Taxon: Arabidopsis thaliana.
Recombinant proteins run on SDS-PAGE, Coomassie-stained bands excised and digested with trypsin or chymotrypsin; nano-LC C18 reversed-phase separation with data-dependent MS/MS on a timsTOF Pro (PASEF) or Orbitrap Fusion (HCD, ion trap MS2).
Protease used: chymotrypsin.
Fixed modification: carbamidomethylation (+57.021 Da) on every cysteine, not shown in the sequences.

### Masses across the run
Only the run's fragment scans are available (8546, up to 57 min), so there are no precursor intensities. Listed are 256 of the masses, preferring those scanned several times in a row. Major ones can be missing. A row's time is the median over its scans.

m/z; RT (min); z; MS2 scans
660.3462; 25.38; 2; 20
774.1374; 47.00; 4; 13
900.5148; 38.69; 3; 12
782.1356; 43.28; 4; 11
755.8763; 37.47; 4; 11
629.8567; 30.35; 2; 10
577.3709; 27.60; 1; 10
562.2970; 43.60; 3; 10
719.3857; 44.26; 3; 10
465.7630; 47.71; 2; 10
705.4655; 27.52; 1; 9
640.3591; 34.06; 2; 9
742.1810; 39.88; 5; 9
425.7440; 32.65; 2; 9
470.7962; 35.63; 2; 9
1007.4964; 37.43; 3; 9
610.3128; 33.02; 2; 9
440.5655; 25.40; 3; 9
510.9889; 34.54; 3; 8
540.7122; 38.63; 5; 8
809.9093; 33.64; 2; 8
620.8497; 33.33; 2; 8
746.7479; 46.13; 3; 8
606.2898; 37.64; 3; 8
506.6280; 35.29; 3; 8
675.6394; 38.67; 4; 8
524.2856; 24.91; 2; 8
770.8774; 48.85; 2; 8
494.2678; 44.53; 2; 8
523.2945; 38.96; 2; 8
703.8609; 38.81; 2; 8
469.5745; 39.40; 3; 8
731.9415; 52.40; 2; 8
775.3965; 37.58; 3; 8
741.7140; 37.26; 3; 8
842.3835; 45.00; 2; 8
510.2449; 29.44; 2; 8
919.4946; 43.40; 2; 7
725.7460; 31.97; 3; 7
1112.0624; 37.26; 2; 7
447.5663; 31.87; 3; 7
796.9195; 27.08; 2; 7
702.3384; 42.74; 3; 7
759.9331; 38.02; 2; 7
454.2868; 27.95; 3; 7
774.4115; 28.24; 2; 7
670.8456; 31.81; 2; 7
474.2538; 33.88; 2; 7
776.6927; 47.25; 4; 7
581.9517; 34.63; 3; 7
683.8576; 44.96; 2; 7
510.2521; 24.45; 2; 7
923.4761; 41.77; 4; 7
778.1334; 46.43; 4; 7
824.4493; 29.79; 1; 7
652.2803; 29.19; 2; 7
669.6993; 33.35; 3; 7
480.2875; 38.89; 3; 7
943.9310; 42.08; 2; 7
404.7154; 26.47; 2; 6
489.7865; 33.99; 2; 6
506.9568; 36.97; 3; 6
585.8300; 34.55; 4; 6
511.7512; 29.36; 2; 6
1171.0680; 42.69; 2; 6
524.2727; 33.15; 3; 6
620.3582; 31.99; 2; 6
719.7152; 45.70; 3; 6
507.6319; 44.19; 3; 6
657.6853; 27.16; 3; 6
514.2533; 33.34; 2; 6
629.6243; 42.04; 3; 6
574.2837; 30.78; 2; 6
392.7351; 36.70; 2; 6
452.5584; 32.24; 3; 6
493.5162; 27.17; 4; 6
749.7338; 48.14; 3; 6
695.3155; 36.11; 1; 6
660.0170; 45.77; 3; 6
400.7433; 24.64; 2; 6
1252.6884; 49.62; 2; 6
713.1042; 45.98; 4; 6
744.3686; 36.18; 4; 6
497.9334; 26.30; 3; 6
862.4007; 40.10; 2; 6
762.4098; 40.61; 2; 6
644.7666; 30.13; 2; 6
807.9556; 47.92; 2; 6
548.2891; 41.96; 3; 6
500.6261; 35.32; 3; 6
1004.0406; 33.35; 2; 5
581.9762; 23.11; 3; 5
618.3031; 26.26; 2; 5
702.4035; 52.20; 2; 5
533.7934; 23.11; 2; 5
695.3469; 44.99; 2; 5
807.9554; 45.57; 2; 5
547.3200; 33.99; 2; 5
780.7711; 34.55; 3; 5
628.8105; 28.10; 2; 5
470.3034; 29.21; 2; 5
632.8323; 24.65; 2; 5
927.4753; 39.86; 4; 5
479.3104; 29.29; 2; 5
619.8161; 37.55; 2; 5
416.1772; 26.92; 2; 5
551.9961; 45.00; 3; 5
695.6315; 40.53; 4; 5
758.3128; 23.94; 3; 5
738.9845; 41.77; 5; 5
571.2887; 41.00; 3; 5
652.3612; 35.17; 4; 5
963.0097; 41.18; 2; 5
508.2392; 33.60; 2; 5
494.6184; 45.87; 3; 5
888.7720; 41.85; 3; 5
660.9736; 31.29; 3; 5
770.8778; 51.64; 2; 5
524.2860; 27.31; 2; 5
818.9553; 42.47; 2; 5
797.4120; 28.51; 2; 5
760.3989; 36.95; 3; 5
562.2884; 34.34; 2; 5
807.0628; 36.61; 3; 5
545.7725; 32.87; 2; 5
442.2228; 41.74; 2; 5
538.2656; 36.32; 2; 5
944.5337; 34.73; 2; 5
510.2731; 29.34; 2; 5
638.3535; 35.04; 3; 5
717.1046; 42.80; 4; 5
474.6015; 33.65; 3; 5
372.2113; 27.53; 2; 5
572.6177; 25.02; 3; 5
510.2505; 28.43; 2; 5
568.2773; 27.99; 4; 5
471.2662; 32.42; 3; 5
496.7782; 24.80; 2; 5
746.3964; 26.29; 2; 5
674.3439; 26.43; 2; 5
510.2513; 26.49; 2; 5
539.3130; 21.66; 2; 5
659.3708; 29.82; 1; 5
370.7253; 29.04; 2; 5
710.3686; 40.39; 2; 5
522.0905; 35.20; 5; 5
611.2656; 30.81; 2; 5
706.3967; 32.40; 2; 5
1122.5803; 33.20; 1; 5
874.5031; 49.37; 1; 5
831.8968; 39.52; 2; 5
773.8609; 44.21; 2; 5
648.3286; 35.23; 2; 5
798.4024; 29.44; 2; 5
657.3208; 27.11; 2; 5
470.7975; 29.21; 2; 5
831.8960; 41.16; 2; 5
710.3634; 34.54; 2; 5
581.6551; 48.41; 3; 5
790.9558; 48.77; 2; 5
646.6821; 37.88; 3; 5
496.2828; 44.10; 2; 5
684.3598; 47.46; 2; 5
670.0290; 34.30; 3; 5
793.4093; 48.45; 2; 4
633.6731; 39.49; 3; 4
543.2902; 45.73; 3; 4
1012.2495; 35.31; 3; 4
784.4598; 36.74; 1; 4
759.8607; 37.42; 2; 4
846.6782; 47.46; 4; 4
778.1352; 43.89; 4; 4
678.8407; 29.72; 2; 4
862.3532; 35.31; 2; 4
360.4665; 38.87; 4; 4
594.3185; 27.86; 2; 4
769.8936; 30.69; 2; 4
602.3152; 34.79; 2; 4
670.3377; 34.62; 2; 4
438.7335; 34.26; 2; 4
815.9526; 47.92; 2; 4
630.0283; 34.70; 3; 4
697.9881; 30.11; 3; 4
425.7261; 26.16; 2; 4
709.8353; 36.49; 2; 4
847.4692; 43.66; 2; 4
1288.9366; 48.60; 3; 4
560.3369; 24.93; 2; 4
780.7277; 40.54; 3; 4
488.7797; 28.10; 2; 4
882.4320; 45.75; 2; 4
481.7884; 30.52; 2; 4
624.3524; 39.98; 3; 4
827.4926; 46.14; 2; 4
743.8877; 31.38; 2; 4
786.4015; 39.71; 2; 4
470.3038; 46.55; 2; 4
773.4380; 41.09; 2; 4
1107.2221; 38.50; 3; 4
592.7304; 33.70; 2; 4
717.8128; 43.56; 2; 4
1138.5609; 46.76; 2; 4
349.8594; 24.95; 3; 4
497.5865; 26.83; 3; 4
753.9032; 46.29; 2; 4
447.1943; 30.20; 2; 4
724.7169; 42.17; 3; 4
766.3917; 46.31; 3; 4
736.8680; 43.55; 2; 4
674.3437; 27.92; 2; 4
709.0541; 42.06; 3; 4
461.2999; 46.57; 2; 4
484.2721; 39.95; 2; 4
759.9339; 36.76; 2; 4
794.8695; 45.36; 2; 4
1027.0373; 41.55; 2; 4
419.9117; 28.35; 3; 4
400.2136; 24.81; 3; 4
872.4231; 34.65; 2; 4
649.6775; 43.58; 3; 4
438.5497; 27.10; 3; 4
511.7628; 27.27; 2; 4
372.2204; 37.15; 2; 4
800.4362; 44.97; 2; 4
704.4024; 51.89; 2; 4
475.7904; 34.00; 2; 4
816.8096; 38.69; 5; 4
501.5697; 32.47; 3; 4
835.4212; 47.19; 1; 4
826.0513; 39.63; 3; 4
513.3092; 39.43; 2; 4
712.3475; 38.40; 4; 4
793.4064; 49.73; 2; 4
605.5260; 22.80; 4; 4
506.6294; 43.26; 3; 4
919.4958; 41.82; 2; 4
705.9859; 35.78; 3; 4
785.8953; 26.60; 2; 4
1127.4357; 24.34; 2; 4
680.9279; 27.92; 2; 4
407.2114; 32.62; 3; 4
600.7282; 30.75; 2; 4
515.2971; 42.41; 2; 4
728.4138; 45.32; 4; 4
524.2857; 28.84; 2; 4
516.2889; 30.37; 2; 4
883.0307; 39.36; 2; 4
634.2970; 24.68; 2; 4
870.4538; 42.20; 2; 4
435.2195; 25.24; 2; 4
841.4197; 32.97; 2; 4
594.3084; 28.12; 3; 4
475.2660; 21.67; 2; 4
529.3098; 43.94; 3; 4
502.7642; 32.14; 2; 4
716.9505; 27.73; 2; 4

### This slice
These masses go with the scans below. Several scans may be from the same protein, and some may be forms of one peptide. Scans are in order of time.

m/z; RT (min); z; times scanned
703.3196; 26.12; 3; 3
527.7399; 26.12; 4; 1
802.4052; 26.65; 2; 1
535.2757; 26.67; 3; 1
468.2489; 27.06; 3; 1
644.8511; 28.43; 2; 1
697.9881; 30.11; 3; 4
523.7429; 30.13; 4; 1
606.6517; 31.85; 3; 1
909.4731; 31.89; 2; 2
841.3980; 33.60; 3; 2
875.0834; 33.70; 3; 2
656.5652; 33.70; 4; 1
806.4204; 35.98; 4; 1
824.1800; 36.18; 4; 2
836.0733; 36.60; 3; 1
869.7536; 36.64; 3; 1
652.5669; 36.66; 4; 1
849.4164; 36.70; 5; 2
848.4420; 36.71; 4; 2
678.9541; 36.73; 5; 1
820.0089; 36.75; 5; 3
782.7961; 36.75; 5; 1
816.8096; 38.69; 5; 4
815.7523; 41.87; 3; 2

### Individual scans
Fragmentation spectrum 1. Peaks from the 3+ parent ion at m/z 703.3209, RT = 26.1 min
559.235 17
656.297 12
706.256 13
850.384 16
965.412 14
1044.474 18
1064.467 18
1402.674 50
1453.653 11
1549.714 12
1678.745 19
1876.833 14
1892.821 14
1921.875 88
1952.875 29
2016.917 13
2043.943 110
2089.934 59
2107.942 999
Top candidate: ADDKEM[Oxidation]PAAVVDGHDQVTGH
ID confidence: 90%
Runners-up: none
Explained peaks:
m/z 559.235: b5
m/z 656.297: y6
m/z 850.384: y8
m/z 965.412: y9
m/z 1044.474: b10
m/z 1064.467: y10
m/z 1402.674: y14
m/z 1549.714: y15
m/z 1678.745: y16
m/z 1921.875: y18
m/z 1952.875: b19
m/z 2107.942: precursor

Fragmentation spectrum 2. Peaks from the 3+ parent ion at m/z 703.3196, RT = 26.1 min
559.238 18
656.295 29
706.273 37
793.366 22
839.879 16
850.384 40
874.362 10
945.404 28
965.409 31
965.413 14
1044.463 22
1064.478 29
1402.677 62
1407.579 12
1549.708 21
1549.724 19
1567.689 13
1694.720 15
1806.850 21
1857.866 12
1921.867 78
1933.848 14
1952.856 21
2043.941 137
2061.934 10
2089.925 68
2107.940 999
The same precursor as scan 1 and at about the same time. Recurring here: that scan's b19, y6, y8, y9, y10, y14, y15 and y18.
Top candidate: ADDKEM[Oxidation]PAAVVDGHDQVTGH
ID confidence: 99%
Runners-up: none
Explained peaks:
m/z 559.238: b5
m/z 656.295: y6
m/z 706.273: b6
m/z 793.366: y7
m/z 839.879: y16 2+
m/z 850.384: y8
m/z 874.362: b8
m/z 945.404: b9
m/z 965.409: y9
m/z 1044.463: b10
m/z 1064.478: y10
m/z 1402.677: y14
m/z 1549.708: y15
m/z 1567.689: b15
m/z 1806.850: y17
m/z 1857.866: y18-CH4SO
m/z 1921.867: y18
m/z 1952.856: b19
m/z 2107.940: precursor

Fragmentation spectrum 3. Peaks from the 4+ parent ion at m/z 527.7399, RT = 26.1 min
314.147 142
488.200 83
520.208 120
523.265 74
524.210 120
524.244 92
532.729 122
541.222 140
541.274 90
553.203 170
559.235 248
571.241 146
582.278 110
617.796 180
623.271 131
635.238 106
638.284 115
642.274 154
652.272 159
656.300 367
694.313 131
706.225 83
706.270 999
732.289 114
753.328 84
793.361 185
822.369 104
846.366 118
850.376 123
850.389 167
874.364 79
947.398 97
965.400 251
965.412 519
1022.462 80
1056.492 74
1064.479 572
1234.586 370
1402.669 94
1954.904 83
Same neutral mass as scan 2, in a different charge state and at about the same time. The peaks in common include that scan's b6, b8, y6, y7, y8, y9, y10 and y14.
Top candidate: ADDKEM[Oxidation]PAAVVDGHDQVTGH
ID confidence: 99%
Runners-up: none
Explained peaks:
m/z 314.147: y3
m/z 488.200: internal DDKE
m/z 520.208: internal DKEM[Oxidation]
m/z 523.265: y5-H2O
m/z 524.244: y5-NH3
m/z 541.222: b5-H2O
m/z 541.274: y5
m/z 559.235: b5
m/z 582.278: y11 2+
m/z 617.796: y12 2+
m/z 638.284: y6-H2O
m/z 642.274: b6-CH4SO
m/z 656.300: y6
m/z 706.270: b6
m/z 793.361: y7
m/z 846.366: a8
m/z 850.376: y8
m/z 874.364: b8
m/z 947.398: y9-H2O
m/z 965.412: y9
m/z 1064.479: y10
m/z 1234.586: y12
m/z 1402.669: y14

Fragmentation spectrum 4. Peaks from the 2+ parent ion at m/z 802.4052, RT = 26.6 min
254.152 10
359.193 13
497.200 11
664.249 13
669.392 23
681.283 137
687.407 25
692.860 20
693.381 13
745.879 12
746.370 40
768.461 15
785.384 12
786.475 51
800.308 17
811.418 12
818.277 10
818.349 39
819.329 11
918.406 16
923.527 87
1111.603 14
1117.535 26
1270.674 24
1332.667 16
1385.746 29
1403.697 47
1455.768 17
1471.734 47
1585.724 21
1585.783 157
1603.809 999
Top candidate: ISASKSIVHPSYNSN
ID confidence: 99%
Runners-up: none
Explained peaks:
m/z 254.152: b3-H2O
m/z 359.193: b4
m/z 497.200: y4
m/z 664.249: y6-NH3
m/z 669.392: b7-H2O
m/z 681.283: y6
m/z 687.407: b7
m/z 692.860: b13 2+
m/z 745.879: y14 2+
m/z 768.461: b8-H2O
m/z 786.475: b8
m/z 818.349: y7
m/z 923.527: b9
m/z 1117.535: y10
m/z 1270.674: b12
m/z 1332.667: y12
m/z 1403.697: y13
m/z 1471.734: b14
m/z 1603.809: precursor

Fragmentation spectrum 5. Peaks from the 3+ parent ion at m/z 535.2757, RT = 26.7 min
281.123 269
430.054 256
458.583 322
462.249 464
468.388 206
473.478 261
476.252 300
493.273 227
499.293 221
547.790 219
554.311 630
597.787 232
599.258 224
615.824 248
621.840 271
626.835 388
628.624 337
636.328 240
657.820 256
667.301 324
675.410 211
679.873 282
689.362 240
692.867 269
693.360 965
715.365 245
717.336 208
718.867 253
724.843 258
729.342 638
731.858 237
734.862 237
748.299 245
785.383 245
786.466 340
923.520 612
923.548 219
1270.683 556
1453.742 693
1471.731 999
The same neutral mass as scan 4, at another charge and at about the same time. Shared peaks include that scan's b8, b9, b12, b13 2+ and b14.
Top candidate: ISASKSIVHPSYNSN
ID confidence: 70%
Runners-up: other (30%)
Explained peaks:
m/z 554.311: b11 2+
m/z 626.835: b12-H2O 2+
m/z 657.820: y12-H2O 2+
m/z 692.867: b13 2+
m/z 786.466: b8
m/z 923.520: b9
m/z 1270.683: b12
m/z 1453.742: b14-H2O
m/z 1471.731: b14

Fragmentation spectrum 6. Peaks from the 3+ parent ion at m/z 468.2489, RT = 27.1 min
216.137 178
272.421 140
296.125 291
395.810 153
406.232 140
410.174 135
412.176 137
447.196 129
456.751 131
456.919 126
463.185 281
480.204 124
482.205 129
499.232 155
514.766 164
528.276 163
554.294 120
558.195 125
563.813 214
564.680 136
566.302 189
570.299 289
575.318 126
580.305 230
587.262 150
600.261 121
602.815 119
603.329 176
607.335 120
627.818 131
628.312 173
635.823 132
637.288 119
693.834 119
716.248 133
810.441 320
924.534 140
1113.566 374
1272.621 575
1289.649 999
Top candidate: ISASKSIVHPSYN
ID confidence: 25%
Runners-up: other (75%)
Explained peaks:
m/z 296.125: y2
m/z 463.185: y4-NH3
m/z 480.204: y4
m/z 566.302: y10 2+
m/z 1113.566: y10-H2O
m/z 1272.621: y12-NH3
m/z 1289.649: y12

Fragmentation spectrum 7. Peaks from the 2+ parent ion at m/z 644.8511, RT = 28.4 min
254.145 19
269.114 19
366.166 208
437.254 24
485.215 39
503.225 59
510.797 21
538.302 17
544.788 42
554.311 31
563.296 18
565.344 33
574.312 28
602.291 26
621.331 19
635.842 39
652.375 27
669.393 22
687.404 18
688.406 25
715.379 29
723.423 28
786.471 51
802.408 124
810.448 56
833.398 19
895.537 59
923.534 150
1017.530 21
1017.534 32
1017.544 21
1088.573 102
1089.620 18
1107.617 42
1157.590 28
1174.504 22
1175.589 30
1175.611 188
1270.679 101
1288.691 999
Relative to scan 4, the neutral mass is about 315.11 Da lighter. Recurring here: scan 4's b7, b8 and b9. Shifted by that mass: that scan's y6 to 366.166 (y3 here), y13 to 1088.573 (y10 here).
Top candidate: ISASKSIVHPSY
ID confidence: 99%
Runners-up: none
Explained peaks:
m/z 269.114: y2
m/z 366.166: y3
m/z 437.254: internal SIVH
m/z 485.215: y4-H2O
m/z 503.225: y4
m/z 510.797: b10 2+
m/z 544.788: y10 2+
m/z 554.311: b11 2+
m/z 574.312: b6
m/z 602.291: y5
m/z 635.842: precursor-H2O 2+
m/z 669.393: b7-H2O
m/z 687.404: b7
m/z 715.379: y6
m/z 786.471: b8
m/z 802.408: y7
m/z 895.537: a9
m/z 923.534: b9
m/z 1017.534: y9
m/z 1088.573: y10
m/z 1107.617: b11
m/z 1157.590: y11-H2O
m/z 1175.611: y11
m/z 1288.691: precursor

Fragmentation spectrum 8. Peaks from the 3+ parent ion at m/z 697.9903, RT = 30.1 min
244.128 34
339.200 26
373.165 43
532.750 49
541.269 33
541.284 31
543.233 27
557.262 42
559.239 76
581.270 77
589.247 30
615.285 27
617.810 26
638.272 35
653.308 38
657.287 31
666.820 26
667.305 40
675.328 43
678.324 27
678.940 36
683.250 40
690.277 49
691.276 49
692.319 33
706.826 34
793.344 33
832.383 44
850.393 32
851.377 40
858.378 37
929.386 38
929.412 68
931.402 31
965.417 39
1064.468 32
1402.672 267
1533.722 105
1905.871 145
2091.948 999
Against scan 3, this peptide measures about 15.98 Da lighter. Recurring here: that scan's b5, y5, y7, y8, y9, y10 and y14. Moved by the same mass: scan 3's b6 to 690.277, b8 to 858.378.
Top candidate: ADDKEMPAAVVDGHDQVTGH
ID confidence: 99%
Runners-up: none
Explained peaks:
m/z 532.750: y10 2+
m/z 541.269: y5
m/z 559.239: b5
m/z 653.308: y13 2+
m/z 690.277: b6
m/z 692.319: precursor-NH3 3+
m/z 793.344: y7
m/z 832.383: y8-H2O
m/z 850.393: y8
m/z 858.378: b8
m/z 929.412: b9
m/z 965.417: y9
m/z 1064.468: y10
m/z 1402.672: y14
m/z 1533.722: y15
m/z 1905.871: y18
m/z 2091.948: precursor

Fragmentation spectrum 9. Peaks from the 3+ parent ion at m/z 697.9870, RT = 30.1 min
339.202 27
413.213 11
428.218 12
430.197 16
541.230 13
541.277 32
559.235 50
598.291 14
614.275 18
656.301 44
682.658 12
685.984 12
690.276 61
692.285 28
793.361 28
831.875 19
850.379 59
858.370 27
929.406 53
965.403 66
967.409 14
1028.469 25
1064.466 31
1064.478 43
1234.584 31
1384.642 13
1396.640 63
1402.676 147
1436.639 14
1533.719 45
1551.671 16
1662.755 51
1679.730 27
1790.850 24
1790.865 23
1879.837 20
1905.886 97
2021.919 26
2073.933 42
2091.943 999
The same precursor as scan 8 and at about the same time. The peaks in common include scan 8's y5, y7, y8, y9, y10, y14, y15 and y18.
Top candidate: ADDKEMPAAVVDGHDQVTGH
ID confidence: 99%
Runners-up: none
Explained peaks:
m/z 339.202: internal PAAV
m/z 413.213: y4
m/z 430.197: b4
m/z 541.230: b5-H2O
m/z 541.277: y5
m/z 559.235: b5
m/z 656.301: y6
m/z 690.276: b6
m/z 793.361: y7
m/z 831.875: y16 2+
m/z 850.379: y8
m/z 858.370: b8
m/z 929.406: b9
m/z 965.403: y9
m/z 1028.469: b10
m/z 1064.478: y10
m/z 1234.584: y12
m/z 1384.642: y14-H2O
m/z 1402.676: y14
m/z 1436.639: b14
m/z 1533.719: y15
m/z 1551.671: b15
m/z 1662.755: y16
m/z 1679.730: b16
m/z 1790.850: y17
m/z 1879.837: b18
m/z 1905.886: y18
m/z 2091.943: precursor

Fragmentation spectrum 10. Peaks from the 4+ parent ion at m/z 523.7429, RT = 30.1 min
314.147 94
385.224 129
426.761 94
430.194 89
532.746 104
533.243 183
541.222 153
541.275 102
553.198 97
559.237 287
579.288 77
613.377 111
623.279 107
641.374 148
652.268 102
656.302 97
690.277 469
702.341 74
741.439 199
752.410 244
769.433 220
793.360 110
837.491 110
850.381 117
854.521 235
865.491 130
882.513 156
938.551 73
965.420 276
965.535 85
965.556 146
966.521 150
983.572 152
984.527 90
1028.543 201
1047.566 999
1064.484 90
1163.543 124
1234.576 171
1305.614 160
Same neutral mass as scan 9, in a different charge state and at about the same time. Recurring here: scan 9's b6, y5, y6, y7, y8, y9, y10 and y12.
Top candidate: ADDKEMPAAVVDGHDQVTGH
ID confidence: 99%
Runners-up: none
Explained peaks:
m/z 314.147: y3
m/z 430.194: b4
m/z 532.746: y10 2+
m/z 541.222: b5-H2O
m/z 541.275: y5
m/z 559.237: b5
m/z 656.302: y6
m/z 690.277: b6
m/z 793.360: y7
m/z 850.381: y8
m/z 965.420: y9
m/z 1064.484: y10
m/z 1163.543: y11
m/z 1234.576: y12
m/z 1305.614: y13

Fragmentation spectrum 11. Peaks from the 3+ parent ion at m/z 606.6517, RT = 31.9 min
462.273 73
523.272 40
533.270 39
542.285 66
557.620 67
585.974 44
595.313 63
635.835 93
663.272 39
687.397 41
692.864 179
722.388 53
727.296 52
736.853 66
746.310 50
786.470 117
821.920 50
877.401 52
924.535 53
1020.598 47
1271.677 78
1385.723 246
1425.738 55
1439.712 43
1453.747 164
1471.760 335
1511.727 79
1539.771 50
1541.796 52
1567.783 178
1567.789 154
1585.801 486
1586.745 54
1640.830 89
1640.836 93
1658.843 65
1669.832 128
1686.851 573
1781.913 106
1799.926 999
Against scan 4, the neutral mass is about 214.14 Da heavier. Shared peaks include that scan's b7, b8, b13 2+ and b14.
Top candidate: ISASKSIVHPSYNSNTL
ID confidence: 99%
Runners-up: none
Explained peaks:
m/z 462.273: b9 2+
m/z 635.835: b12 2+
m/z 663.272: internal PSYNSN
m/z 687.397: b7
m/z 692.864: b13 2+
m/z 786.470: b8
m/z 877.401: y8-H2O
m/z 1020.598: b10
m/z 1453.747: b14-H2O
m/z 1471.760: b14
m/z 1567.789: b15-H2O
m/z 1585.801: b15
m/z 1669.832: b16-NH3
m/z 1686.851: b16

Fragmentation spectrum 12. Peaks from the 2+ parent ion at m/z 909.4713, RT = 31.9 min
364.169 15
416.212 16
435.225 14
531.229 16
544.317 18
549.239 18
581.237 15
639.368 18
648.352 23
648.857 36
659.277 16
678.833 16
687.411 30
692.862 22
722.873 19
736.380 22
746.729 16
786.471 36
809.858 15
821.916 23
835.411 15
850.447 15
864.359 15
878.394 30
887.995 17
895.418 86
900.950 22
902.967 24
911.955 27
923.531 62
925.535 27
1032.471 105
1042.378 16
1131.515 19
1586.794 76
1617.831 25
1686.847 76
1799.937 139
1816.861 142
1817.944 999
The same neutral mass as scan 11, at another charge and at about the same time. Shared peaks include that scan's b7, b8, b13 2+ and b16.
Top candidate: ISASKSIVHPSYNSNTL
ID confidence: 90%
Runners-up: none
Explained peaks:
m/z 416.212: y4-H2O
m/z 687.411: b7
m/z 692.862: b13 2+
m/z 736.380: b14 2+
m/z 786.471: b8
m/z 835.411: b16-NH3 2+
m/z 878.394: y8-NH3
m/z 895.418: y8
m/z 900.950: precursor-NH3 2+
m/z 923.531: b9
m/z 1032.471: y9
m/z 1617.831: y15
m/z 1686.847: b16
m/z 1817.944: precursor

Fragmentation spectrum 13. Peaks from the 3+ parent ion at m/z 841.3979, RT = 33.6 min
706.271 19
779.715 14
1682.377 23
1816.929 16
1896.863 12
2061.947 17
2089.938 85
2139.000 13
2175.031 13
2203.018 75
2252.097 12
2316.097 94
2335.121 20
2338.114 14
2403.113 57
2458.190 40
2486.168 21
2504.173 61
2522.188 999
Top candidate: ADDKEM[Oxidation]PAAVVDGHDQVTGHIIST
ID confidence: 60%
Runners-up: other (40%)
Explained peaks:
m/z 706.271: b6
m/z 1816.929: y18
m/z 2061.947: a20
m/z 2089.938: b20
m/z 2175.031: a21
m/z 2203.018: b21
m/z 2252.097: b22-CH4SO
m/z 2316.097: b22
m/z 2403.113: b23
m/z 2522.188: precursor

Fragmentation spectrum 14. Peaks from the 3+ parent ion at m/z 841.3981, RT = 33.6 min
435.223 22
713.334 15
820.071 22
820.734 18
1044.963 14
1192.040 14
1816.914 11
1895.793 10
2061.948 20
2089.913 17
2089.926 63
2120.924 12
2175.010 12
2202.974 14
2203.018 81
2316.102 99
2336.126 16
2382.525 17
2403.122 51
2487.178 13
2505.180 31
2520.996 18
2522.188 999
Top candidate: ADDKEM[Oxidation]PAAVVDGHDQVTGHIIST
ID confidence: 40%
Runners-up: other (60%)
Explained peaks:
m/z 820.071: precursor-CH4SO 3+
m/z 1816.914: y18
m/z 2089.926: b20
m/z 2175.010: a21
m/z 2203.018: b21
m/z 2316.102: b22
m/z 2336.126: y22
m/z 2403.122: b23
m/z 2522.188: precursor

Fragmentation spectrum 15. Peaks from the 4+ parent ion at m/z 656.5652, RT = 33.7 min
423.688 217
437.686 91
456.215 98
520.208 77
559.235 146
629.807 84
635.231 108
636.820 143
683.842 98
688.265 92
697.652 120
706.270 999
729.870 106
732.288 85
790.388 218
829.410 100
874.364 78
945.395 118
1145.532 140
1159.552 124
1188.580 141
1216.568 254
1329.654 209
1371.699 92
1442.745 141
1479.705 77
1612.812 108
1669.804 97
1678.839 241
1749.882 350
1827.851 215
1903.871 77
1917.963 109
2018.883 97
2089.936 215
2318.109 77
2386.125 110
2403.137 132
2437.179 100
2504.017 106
Compared with scan 1, this peptide measures about 515.29 Da heavier. Shared peaks include scan 1's b5. Moved by the same mass: scan 1's y14 to 1917.963 (y19 here), y18 to 2437.179 (y23 here).
Top candidate: ADDKEM[Oxidation]PAAVVDGHDQVTGHIISTT
ID confidence: 90%
Runners-up: none
Explained peaks:
m/z 437.686: b8 2+
m/z 520.208: internal DKEM[Oxidation]
m/z 559.235: b5
m/z 688.265: b6-H2O
m/z 706.270: b6
m/z 790.388: y15 2+
m/z 874.364: b8
m/z 945.395: b9
m/z 1678.839: y16
m/z 1749.882: y17
m/z 1917.963: y19
m/z 2089.936: b20
m/z 2386.125: b23-NH3
m/z 2403.137: b23
m/z 2437.179: y23

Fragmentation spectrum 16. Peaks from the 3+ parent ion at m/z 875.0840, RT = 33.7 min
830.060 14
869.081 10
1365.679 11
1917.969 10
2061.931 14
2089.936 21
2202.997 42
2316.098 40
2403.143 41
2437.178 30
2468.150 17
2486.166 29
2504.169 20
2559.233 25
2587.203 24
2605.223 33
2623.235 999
Same neutral mass as scan 15, in a different charge state and at about the same time. Shared peaks include scan 15's b20, b23, y19 and y23.
Top candidate: ADDKEM[Oxidation]PAAVVDGHDQVTGHIISTT
ID confidence: 90%
Runners-up: none
Explained peaks:
m/z 869.081: precursor-H2O 3+
m/z 1365.679: y13
m/z 1917.969: y19
m/z 2061.931: a20
m/z 2089.936: b20
m/z 2202.997: b21
m/z 2316.098: b22
m/z 2403.143: b23
m/z 2437.178: y23
m/z 2486.166: b24-H2O
m/z 2504.169: b24
m/z 2623.235: precursor

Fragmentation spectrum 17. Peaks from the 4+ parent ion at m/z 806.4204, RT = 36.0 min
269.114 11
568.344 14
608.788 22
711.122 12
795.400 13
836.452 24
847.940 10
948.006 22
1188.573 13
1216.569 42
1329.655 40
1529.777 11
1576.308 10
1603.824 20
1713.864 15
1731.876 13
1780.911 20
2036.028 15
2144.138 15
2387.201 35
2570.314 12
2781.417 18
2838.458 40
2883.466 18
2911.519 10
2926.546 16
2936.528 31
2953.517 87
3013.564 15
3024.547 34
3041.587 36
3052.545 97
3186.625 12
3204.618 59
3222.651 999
Top candidate: AVVDGHDQVTGHIISTTIGGKNGEPKQTISY
ID confidence: 90%
Runners-up: none
Explained peaks:
m/z 269.114: y2
m/z 568.344: internal PKQTI
m/z 608.788: b12 2+
m/z 836.452: y7
m/z 1188.573: a12
m/z 1216.569: b12
m/z 1329.655: b13
m/z 1529.777: b15
m/z 1576.308: y30 2+
m/z 1713.864: b17-H2O
m/z 1731.876: b17
m/z 1780.911: y17
m/z 2144.138: y20
m/z 2387.201: b24
m/z 2781.417: y26
m/z 2838.458: y27
m/z 2936.528: b29-H2O
m/z 3013.564: a30
m/z 3024.547: b30-NH3
m/z 3041.587: b30
m/z 3052.545: y29
m/z 3222.651: precursor

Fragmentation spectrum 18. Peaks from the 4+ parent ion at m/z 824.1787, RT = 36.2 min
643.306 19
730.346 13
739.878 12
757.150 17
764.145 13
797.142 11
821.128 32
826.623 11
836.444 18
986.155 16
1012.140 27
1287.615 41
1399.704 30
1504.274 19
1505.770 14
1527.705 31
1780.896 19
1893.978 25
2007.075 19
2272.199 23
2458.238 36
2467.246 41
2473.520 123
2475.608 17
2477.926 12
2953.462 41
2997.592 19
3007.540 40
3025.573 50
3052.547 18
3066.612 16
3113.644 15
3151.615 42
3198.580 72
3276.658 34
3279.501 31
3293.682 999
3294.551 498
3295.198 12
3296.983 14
Against scan 17, this peptide measures about 71.03 Da heavier. Recurring here: that scan's y7, y17 and y29. Shifted by that mass: that scan's b12 to 1287.615 (b13 here), b24 to 2458.238 (b25 here).
Top candidate: AAVVDGHDQVTGHIISTTIGGKNGEPKQTISY
ID confidence: 90%
Runners-up: none
Explained peaks:
m/z 836.444: y7
m/z 1287.615: b13
m/z 1504.274: b30-H2O 2+
m/z 1780.896: y17
m/z 1893.978: y18
m/z 2007.075: y19
m/z 2272.199: b23
m/z 2458.238: b25
m/z 2953.462: y28
m/z 2997.592: a30
m/z 3007.540: b30-H2O
m/z 3025.573: b30
m/z 3052.547: y29
m/z 3151.615: y30
m/z 3293.682: precursor

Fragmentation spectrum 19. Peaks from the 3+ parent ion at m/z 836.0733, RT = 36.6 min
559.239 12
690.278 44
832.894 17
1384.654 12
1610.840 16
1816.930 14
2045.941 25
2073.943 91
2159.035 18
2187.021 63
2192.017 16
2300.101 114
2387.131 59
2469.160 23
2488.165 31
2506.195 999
Compared with scan 8, the neutral mass is about 414.25 Da heavier. The peaks in common include scan 8's b5 and b6. Moved by the same mass: that scan's y14 to 1816.930 (y18 here).
Top candidate: ADDKEMPAAVVDGHDQVTGHIIST
ID confidence: 90%
Runners-up: none
Explained peaks:
m/z 559.239: b5
m/z 690.278: b6
m/z 1816.930: y18
m/z 2045.941: a20
m/z 2073.943: b20
m/z 2159.035: a21
m/z 2187.021: b21
m/z 2300.101: b22
m/z 2387.131: b23
m/z 2506.195: precursor

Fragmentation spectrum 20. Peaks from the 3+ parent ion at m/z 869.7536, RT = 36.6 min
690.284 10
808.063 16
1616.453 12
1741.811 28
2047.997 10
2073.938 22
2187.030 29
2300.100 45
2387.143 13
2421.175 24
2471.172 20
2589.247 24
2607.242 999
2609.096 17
Compared with scan 16, this peptide measures about 15.99 Da lighter. Moved by the same mass: scan 16's b20 to 2073.938, b21 to 2187.030, b22 to 2300.100, b23 to 2387.143, y23 to 2421.175.
Top candidate: ADDKEMPAAVVDGHDQVTGHIISTT
ID confidence: 90%
Runners-up: none
Explained peaks:
m/z 690.284: b6
m/z 2073.938: b20
m/z 2187.030: b21
m/z 2300.100: b22
m/z 2387.143: b23
m/z 2421.175: y23
m/z 2471.172: b24-NH3
m/z 2607.242: precursor

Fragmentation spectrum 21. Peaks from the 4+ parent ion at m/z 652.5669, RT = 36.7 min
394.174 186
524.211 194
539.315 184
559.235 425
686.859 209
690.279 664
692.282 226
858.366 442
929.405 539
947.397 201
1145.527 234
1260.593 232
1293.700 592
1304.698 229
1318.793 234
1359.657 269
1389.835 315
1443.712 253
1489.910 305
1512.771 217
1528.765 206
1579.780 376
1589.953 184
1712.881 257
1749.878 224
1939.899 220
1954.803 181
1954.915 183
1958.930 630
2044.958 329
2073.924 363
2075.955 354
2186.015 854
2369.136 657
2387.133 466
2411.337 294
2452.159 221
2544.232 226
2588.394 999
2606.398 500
Same neutral mass as scan 20, at another charge and at about the same time. Shared peaks include that scan's b6, b20 and b23.
Top candidate: ADDKEMPAAVVDGHDQVTGHIISTT
ID confidence: 90%
Runners-up: none
Explained peaks:
m/z 394.174: b7 2+
m/z 559.235: b5
m/z 690.279: b6
m/z 858.366: b8
m/z 929.405: b9
m/z 1579.780: y15
m/z 1749.878: y17
m/z 2073.924: b20
m/z 2369.136: b23-H2O
m/z 2387.133: b23

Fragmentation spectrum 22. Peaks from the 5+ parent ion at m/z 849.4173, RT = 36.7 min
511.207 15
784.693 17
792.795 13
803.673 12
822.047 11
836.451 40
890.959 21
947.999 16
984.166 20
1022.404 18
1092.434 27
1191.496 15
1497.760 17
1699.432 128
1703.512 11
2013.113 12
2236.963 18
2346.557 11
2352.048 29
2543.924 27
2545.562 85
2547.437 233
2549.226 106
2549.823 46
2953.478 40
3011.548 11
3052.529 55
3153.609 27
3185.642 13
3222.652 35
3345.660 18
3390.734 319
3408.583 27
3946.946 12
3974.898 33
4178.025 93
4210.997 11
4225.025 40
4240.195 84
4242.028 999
Compared with scan 18, the neutral mass is about 949.36 Da heavier. Shared peaks include scan 18's y7, y28 and y29. Shifted by that mass: scan 18's b13 to 2236.963 (b21 here), b30 to 3974.898 (b38 here).
Top candidate: M[Oxidation]ADDKEM[Oxidation]PAAVVDGHDQVTGHIISTTIGGKNGEPKQTISY
ID confidence: 60%
Runners-up: other (40%)
Explained peaks:
m/z 511.207: b9 2+
m/z 836.451: y7
m/z 890.959: y17 2+
m/z 1092.434: b10
m/z 1191.496: b11
m/z 2236.963: b21
m/z 2953.478: y28
m/z 3052.529: y29
m/z 3222.652: y31
m/z 3390.734: y33
m/z 3946.946: a38
m/z 3974.898: b38

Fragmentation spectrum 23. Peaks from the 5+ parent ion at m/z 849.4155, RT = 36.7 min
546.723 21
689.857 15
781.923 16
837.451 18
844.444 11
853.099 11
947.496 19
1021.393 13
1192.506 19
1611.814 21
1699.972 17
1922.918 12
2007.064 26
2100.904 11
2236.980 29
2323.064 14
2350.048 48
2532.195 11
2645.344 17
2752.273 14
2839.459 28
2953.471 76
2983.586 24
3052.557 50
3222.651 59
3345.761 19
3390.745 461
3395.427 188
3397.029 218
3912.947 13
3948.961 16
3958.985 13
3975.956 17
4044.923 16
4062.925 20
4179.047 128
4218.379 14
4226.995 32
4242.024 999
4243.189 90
Against scan 18, this peptide measures about 949.36 Da heavier. Shared peaks include that scan's y19, y28 and y29. Moved by the same mass: that scan's b13 to 2236.980 (b21 here).
Top candidate: M[Oxidation]ADDKEM[Oxidation]PAAVVDGHDQVTGHIISTTIGGKNGEPKQTISY
ID confidence: 60%
Runners-up: other (40%)
Explained peaks:
m/z 546.723: b10 2+
m/z 689.857: y13 2+
m/z 947.496: y18 2+
m/z 1021.393: b9
m/z 1611.814: y31 2+
m/z 1922.918: b37-NH3 2+
m/z 2007.064: y19
m/z 2236.980: b21
m/z 2350.048: b22
m/z 2532.195: b24-H2O
m/z 2752.273: b26
m/z 2953.471: y28
m/z 3052.557: y29
m/z 3222.651: y31
m/z 3390.745: y33
m/z 4044.923: b39-NH3

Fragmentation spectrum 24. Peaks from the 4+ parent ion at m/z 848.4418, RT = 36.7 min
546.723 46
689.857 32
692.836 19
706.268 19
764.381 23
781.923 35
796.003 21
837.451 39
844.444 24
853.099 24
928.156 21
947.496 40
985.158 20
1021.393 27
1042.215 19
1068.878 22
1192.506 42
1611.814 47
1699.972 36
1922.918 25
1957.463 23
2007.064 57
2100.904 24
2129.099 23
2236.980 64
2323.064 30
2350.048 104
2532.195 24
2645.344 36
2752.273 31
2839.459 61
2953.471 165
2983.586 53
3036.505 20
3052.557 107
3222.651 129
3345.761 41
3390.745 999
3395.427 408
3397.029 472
Relative to scan 18, the neutral mass is about 97.05 Da heavier. Shared peaks include scan 18's y19, y28 and y29.
Top candidate: PAAVVDGHDQVTGHIISTTIGGKNGEPKQTISY
ID confidence: 60%
Runners-up: other (40%)
Explained peaks:
m/z 689.857: y13 2+
m/z 692.836: b14 2+
m/z 947.496: y18 2+
m/z 985.158: y28 3+
m/z 1611.814: y31 2+
m/z 2007.064: y19
m/z 2953.471: y28
m/z 3052.557: y29
m/z 3222.651: y31
m/z 3390.745: precursor

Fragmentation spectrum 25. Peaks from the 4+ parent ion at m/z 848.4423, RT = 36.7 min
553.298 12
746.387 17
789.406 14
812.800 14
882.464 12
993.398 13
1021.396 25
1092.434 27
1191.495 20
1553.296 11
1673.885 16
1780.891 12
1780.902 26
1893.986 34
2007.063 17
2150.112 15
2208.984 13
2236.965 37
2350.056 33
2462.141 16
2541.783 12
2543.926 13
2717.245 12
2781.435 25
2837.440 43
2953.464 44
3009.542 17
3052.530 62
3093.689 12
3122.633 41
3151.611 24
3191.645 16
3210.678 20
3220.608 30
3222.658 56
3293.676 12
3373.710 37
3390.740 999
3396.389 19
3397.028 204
Relative to scan 18, this peptide measures about 97.05 Da heavier. The peaks in common include that scan's y17, y18, y19, y28, y29 and y30. Moved by the same mass: that scan's b30 to 3122.633 (b31 here).
Top candidate: PAAVVDGHDQVTGHIISTTIGGKNGEPKQTISY
ID confidence: 90%
Runners-up: none
Explained peaks:
m/z 553.298: b6
m/z 746.387: y14 2+
m/z 1553.296: b31-NH3 2+
m/z 1780.902: y17
m/z 1893.986: y18
m/z 2007.063: y19
m/z 2781.435: y26
m/z 2953.464: y28
m/z 3009.542: b30
m/z 3052.530: y29
m/z 3122.633: b31
m/z 3151.611: y30
m/z 3191.645: b32-H2O
m/z 3222.658: y31
m/z 3293.676: y32
m/z 3390.740: precursor

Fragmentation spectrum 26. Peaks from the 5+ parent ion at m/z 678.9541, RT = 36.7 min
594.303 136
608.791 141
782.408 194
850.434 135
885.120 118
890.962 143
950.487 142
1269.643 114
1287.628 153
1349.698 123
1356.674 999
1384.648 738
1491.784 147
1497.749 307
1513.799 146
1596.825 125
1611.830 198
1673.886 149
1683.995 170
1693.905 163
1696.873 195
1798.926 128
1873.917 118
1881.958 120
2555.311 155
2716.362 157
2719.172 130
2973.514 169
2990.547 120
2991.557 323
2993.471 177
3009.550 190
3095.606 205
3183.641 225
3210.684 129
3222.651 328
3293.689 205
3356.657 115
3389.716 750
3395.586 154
Same neutral mass as scan 25, at another charge and at about the same time. Recurring here: scan 25's b30, y31 and y32.
Top candidate: PAAVVDGHDQVTGHIISTTIGGKNGEPKQTISY
ID confidence: 90%
Runners-up: none
Explained peaks:
m/z 890.962: y17 2+
m/z 950.487: b19 2+
m/z 1269.643: b26-NH3 2+
m/z 1491.784: y14
m/z 1497.749: b15
m/z 1596.825: b32-NH3 2+
m/z 1611.830: y31 2+
m/z 1798.926: b18
m/z 1881.958: b19-H2O
m/z 2555.311: b26
m/z 2991.557: b30-H2O
m/z 3009.550: b30
m/z 3222.651: y31
m/z 3293.689: y32

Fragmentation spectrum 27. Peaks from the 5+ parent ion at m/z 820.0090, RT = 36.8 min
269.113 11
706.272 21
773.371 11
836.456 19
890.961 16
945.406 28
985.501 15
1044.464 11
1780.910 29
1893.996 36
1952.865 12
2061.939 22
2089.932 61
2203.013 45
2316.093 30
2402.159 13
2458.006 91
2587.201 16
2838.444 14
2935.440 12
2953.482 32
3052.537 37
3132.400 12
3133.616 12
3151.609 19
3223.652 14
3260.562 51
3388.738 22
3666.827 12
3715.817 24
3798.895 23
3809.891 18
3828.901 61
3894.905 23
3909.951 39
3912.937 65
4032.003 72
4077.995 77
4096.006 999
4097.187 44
Compared with scan 15, the neutral mass is about 1472.78 Da heavier. The peaks in common include scan 15's b6, b9 and b20. Shifted by that mass: that scan's y16 to 3151.609 (y30 here), y23 to 3909.951 (y37 here).
Top candidate: ADDKEM[Oxidation]PAAVVDGHDQVTGHIISTTIGGKNGEPKQTISY
ID confidence: 90%
Runners-up: none
Explained peaks:
m/z 269.113: y2
m/z 706.272: b6
m/z 836.456: y7
m/z 890.961: y17 2+
m/z 945.406: b9
m/z 1044.464: b10
m/z 1780.910: y17
m/z 1893.996: y18
m/z 1952.865: b19
m/z 2061.939: a20
m/z 2089.932: b20
m/z 2203.013: b21
m/z 2316.093: b22
m/z 2587.201: b25-H2O
m/z 2838.444: y27
m/z 2935.440: y28-H2O
m/z 2953.482: y28
m/z 3052.537: y29
m/z 3133.616: y30-H2O
m/z 3151.609: y30
m/z 3260.562: b32
m/z 3666.827: y35
m/z 3809.891: b37-H2O
m/z 3909.951: y37
m/z 4096.006: precursor

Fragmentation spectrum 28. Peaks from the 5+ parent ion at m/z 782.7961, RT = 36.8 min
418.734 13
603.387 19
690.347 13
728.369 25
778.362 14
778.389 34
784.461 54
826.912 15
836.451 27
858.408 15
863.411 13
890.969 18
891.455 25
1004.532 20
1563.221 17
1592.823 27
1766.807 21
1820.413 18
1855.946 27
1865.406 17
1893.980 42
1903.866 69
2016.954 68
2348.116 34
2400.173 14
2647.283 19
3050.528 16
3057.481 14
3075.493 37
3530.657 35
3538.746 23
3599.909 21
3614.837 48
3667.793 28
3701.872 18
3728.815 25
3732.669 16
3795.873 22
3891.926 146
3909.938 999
Relative to scan 27, the neutral mass is about 186.06 Da lighter. Shared peaks include that scan's y7, y17 2+ and y18. Moved by the same mass: that scan's b10 to 858.408 (b8 here), b19 to 1766.807 (b17 here), b20 to 1903.866 (b18 here), b21 to 2016.954 (b19 here).
Top candidate: DKEM[Oxidation]PAAVVDGHDQVTGHIISTTIGGKNGEPKQTISY
ID confidence: 60%
Runners-up: other (40%)
Explained peaks:
m/z 418.734: y7 2+
m/z 836.451: y7
m/z 858.408: b8
m/z 890.969: y17 2+
m/z 1592.823: y15
m/z 1766.807: b17
m/z 1855.946: b36-H2O 2+
m/z 1893.980: y18
m/z 1903.866: b18
m/z 2016.954: b19
m/z 3057.481: b30-NH3
m/z 3728.815: b36
m/z 3909.938: precursor

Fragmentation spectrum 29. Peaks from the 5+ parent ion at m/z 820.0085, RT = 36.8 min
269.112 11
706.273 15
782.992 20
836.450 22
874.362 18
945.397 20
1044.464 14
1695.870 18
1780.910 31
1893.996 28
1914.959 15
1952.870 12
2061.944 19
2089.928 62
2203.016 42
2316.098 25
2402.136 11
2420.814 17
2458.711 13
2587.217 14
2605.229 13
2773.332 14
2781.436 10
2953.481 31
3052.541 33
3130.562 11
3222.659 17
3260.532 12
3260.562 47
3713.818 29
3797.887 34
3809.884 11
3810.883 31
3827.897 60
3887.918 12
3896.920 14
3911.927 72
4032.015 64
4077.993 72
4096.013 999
The same precursor as scan 27 and at about the same time. Recurring here: that scan's b22, b32, y2, y7, y17, y18, y28 and y29.
Top candidate: ADDKEM[Oxidation]PAAVVDGHDQVTGHIISTTIGGKNGEPKQTISY
ID confidence: 90%
Runners-up: none
Explained peaks:
m/z 269.112: y2
m/z 706.273: b6
m/z 836.450: y7
m/z 874.362: b8
m/z 945.397: b9
m/z 1044.464: b10
m/z 1695.870: y33 2+
m/z 1780.910: y17
m/z 1893.996: y18
m/z 1952.870: b19
m/z 2061.944: a20
m/z 2089.928: b20
m/z 2203.016: b21
m/z 2316.098: b22
m/z 2587.217: b25-H2O
m/z 2605.229: b25
m/z 2781.436: y26
m/z 2953.481: y28
m/z 3052.541: y29
m/z 3222.659: y31
m/z 3260.562: b32
m/z 3809.884: b37-H2O
m/z 3810.883: b37-NH3
m/z 3827.897: b37
m/z 3896.920: b38-H2O
m/z 4096.013: precursor

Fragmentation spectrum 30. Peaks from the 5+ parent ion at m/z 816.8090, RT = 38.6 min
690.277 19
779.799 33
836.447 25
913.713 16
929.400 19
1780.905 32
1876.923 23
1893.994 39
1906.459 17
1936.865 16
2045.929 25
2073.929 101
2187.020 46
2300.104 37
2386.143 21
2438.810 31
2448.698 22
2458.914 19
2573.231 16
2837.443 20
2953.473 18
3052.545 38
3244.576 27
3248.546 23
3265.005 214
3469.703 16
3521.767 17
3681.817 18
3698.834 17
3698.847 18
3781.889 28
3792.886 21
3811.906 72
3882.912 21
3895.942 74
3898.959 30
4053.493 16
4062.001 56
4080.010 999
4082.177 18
Relative to scan 29, the neutral mass is about 16.00 Da lighter. Shared peaks include scan 29's y7, y17, y18, y28 and y29. Moved by the same mass: that scan's b6 to 690.277, b9 to 929.400, b19 to 1936.865, b20 to 2073.929, b21 to 2187.020.
Top candidate: ADDKEMPAAVVDGHDQVTGHIISTTIGGKNGEPKQTISY
ID confidence: 90%
Runners-up: none
Explained peaks:
m/z 690.277: b6
m/z 836.447: y7
m/z 929.400: b9
m/z 1780.905: y17
m/z 1893.994: y18
m/z 1906.459: b37 2+
m/z 1936.865: b19
m/z 2045.929: a20
m/z 2073.929: b20
m/z 2187.020: b21
m/z 2300.104: b22
m/z 2953.473: y28
m/z 3052.545: y29
m/z 3244.576: b32
m/z 3469.703: b34
m/z 3521.767: y34
m/z 3681.817: b36-NH3
m/z 3698.834: b36
m/z 3811.906: b37
m/z 3898.959: b38
m/z 4080.010: precursor

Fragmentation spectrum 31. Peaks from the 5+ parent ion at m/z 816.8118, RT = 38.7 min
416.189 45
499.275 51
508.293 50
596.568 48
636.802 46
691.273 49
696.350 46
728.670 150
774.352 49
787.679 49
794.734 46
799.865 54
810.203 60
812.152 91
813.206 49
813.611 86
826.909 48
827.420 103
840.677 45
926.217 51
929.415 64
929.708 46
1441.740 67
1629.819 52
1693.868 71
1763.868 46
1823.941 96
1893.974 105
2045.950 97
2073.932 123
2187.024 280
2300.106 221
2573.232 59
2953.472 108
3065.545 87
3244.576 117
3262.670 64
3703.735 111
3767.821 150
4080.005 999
Same precursor as scan 30 and at about the same time. The peaks in common include that scan's b9, b20, b21, b22, b32, y18 and y28.
Top candidate: ADDKEMPAAVVDGHDQVTGHIISTTIGGKNGEPKQTISY
ID confidence: 60%
Runners-up: other (40%)
Explained peaks:
m/z 813.206: precursor-H2O 5+
m/z 929.415: b9
m/z 1693.868: y16
m/z 1763.868: y17-NH3
m/z 1893.974: y18
m/z 2045.950: a20
m/z 2073.932: b20
m/z 2187.024: b21
m/z 2300.106: b22
m/z 2953.472: y28
m/z 3244.576: b32
m/z 4080.005: precursor

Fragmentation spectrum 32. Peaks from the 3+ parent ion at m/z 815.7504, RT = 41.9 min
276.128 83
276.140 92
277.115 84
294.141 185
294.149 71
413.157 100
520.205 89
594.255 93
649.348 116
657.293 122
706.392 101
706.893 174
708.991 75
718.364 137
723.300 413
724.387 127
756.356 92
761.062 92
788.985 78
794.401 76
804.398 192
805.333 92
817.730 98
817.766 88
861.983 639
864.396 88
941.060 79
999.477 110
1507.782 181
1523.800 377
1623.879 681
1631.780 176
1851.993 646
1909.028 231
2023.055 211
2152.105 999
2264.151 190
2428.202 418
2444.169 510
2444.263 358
Top candidate: KSGIQVRLGEDNINVVEGNEQF
ID confidence: 90%
Runners-up: none
Explained peaks:
m/z 277.115: y2-NH3
m/z 294.141: y2
m/z 520.205: y4-NH3
m/z 594.255: y5
m/z 649.348: b12 2+
m/z 723.300: y6
m/z 805.333: y7-NH3
m/z 861.983: b16 2+
m/z 1507.782: b14-NH3
m/z 1623.879: b15
m/z 1851.993: b17
m/z 1909.028: b18
m/z 2023.055: b19
m/z 2152.105: b20

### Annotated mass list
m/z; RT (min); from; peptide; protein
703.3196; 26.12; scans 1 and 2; ADDKEM[Oxidation]PAAVVDGHDQVTGH; ASK7
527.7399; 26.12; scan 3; ADDKEM[Oxidation]PAAVVDGHDQVTGH; ASK7
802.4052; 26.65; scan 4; ISASKSIVHPSYNSN; PRSS1 of Bos taurus, a contaminant
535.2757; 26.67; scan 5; ISASKSIVHPSYNSN (uncertain); PRSS1 of Bos taurus, a contaminant, if the peptide is right
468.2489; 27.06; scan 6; ISASKSIVHPSYN (only a guess); PRSS1 of Bos taurus, a contaminant, if the peptide is right
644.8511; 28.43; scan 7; ISASKSIVHPSY; PRSS1 of Bos taurus, a contaminant
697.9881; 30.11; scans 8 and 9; ADDKEMPAAVVDGHDQVTGH; ASK7
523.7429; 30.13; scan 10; ADDKEMPAAVVDGHDQVTGH; ASK7
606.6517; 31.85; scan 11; ISASKSIVHPSYNSNTL; PRSS1 of Bos taurus, a contaminant
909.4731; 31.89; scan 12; ISASKSIVHPSYNSNTL; PRSS1 of Bos taurus, a contaminant
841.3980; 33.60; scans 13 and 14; ADDKEM[Oxidation]PAAVVDGHDQVTGHIIST (uncertain); ASK7, if the peptide is right
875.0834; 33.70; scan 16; ADDKEM[Oxidation]PAAVVDGHDQVTGHIISTT; ASK7
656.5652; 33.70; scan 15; ADDKEM[Oxidation]PAAVVDGHDQVTGHIISTT; ASK7
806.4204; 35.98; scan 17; AVVDGHDQVTGHIISTTIGGKNGEPKQTISY; ASK7
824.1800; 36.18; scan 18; AAVVDGHDQVTGHIISTTIGGKNGEPKQTISY; ASK7
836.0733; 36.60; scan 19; ADDKEMPAAVVDGHDQVTGHIIST; ASK7
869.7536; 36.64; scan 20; ADDKEMPAAVVDGHDQVTGHIISTT; ASK7
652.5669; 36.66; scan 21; ADDKEMPAAVVDGHDQVTGHIISTT; ASK7
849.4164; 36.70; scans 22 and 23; M[Oxidation]ADDKEM[Oxidation]PAAVVDGHDQVTGHIISTTIGGKNGEPKQTISY (uncertain); ASK7, if the peptide is right
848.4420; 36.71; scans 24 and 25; PAAVVDGHDQVTGHIISTTIGGKNGEPKQTISY; ASK7
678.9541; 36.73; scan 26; PAAVVDGHDQVTGHIISTTIGGKNGEPKQTISY; ASK7
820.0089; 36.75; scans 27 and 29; ADDKEM[Oxidation]PAAVVDGHDQVTGHIISTTIGGKNGEPKQTISY; ASK7
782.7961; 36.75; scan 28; DKEM[Oxidation]PAAVVDGHDQVTGHIISTTIGGKNGEPKQTISY (uncertain); ASK7, if the peptide is right
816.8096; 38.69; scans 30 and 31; ADDKEMPAAVVDGHDQVTGHIISTTIGGKNGEPKQTISY; ASK7
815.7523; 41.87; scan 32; KSGIQVRLGEDNINVVEGNEQF; PRSS1 of Bos taurus, a contaminant

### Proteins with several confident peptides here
- Scans 1, 2, 3, 8, 9, 10, 15, 16, 17, 18, 19, 20, 21, 25, 26, 27, 29 and 30: 7 peptides of Shaggy-related protein kinase eta (ASK7, Q39011). These scans cover residues 2-40 of its 380 residues. Scans 13, 14, 22, 23, 24, 28 and 31 may belong here too.
- Scans 4, 7, 11, 12 and 32: 4 peptides of Serine protease 1 (PRSS1, P00760, Bos taurus), a common contaminant. These scans cover residues 66-104 of its 246 residues. Scans 5 and 6 may belong here too.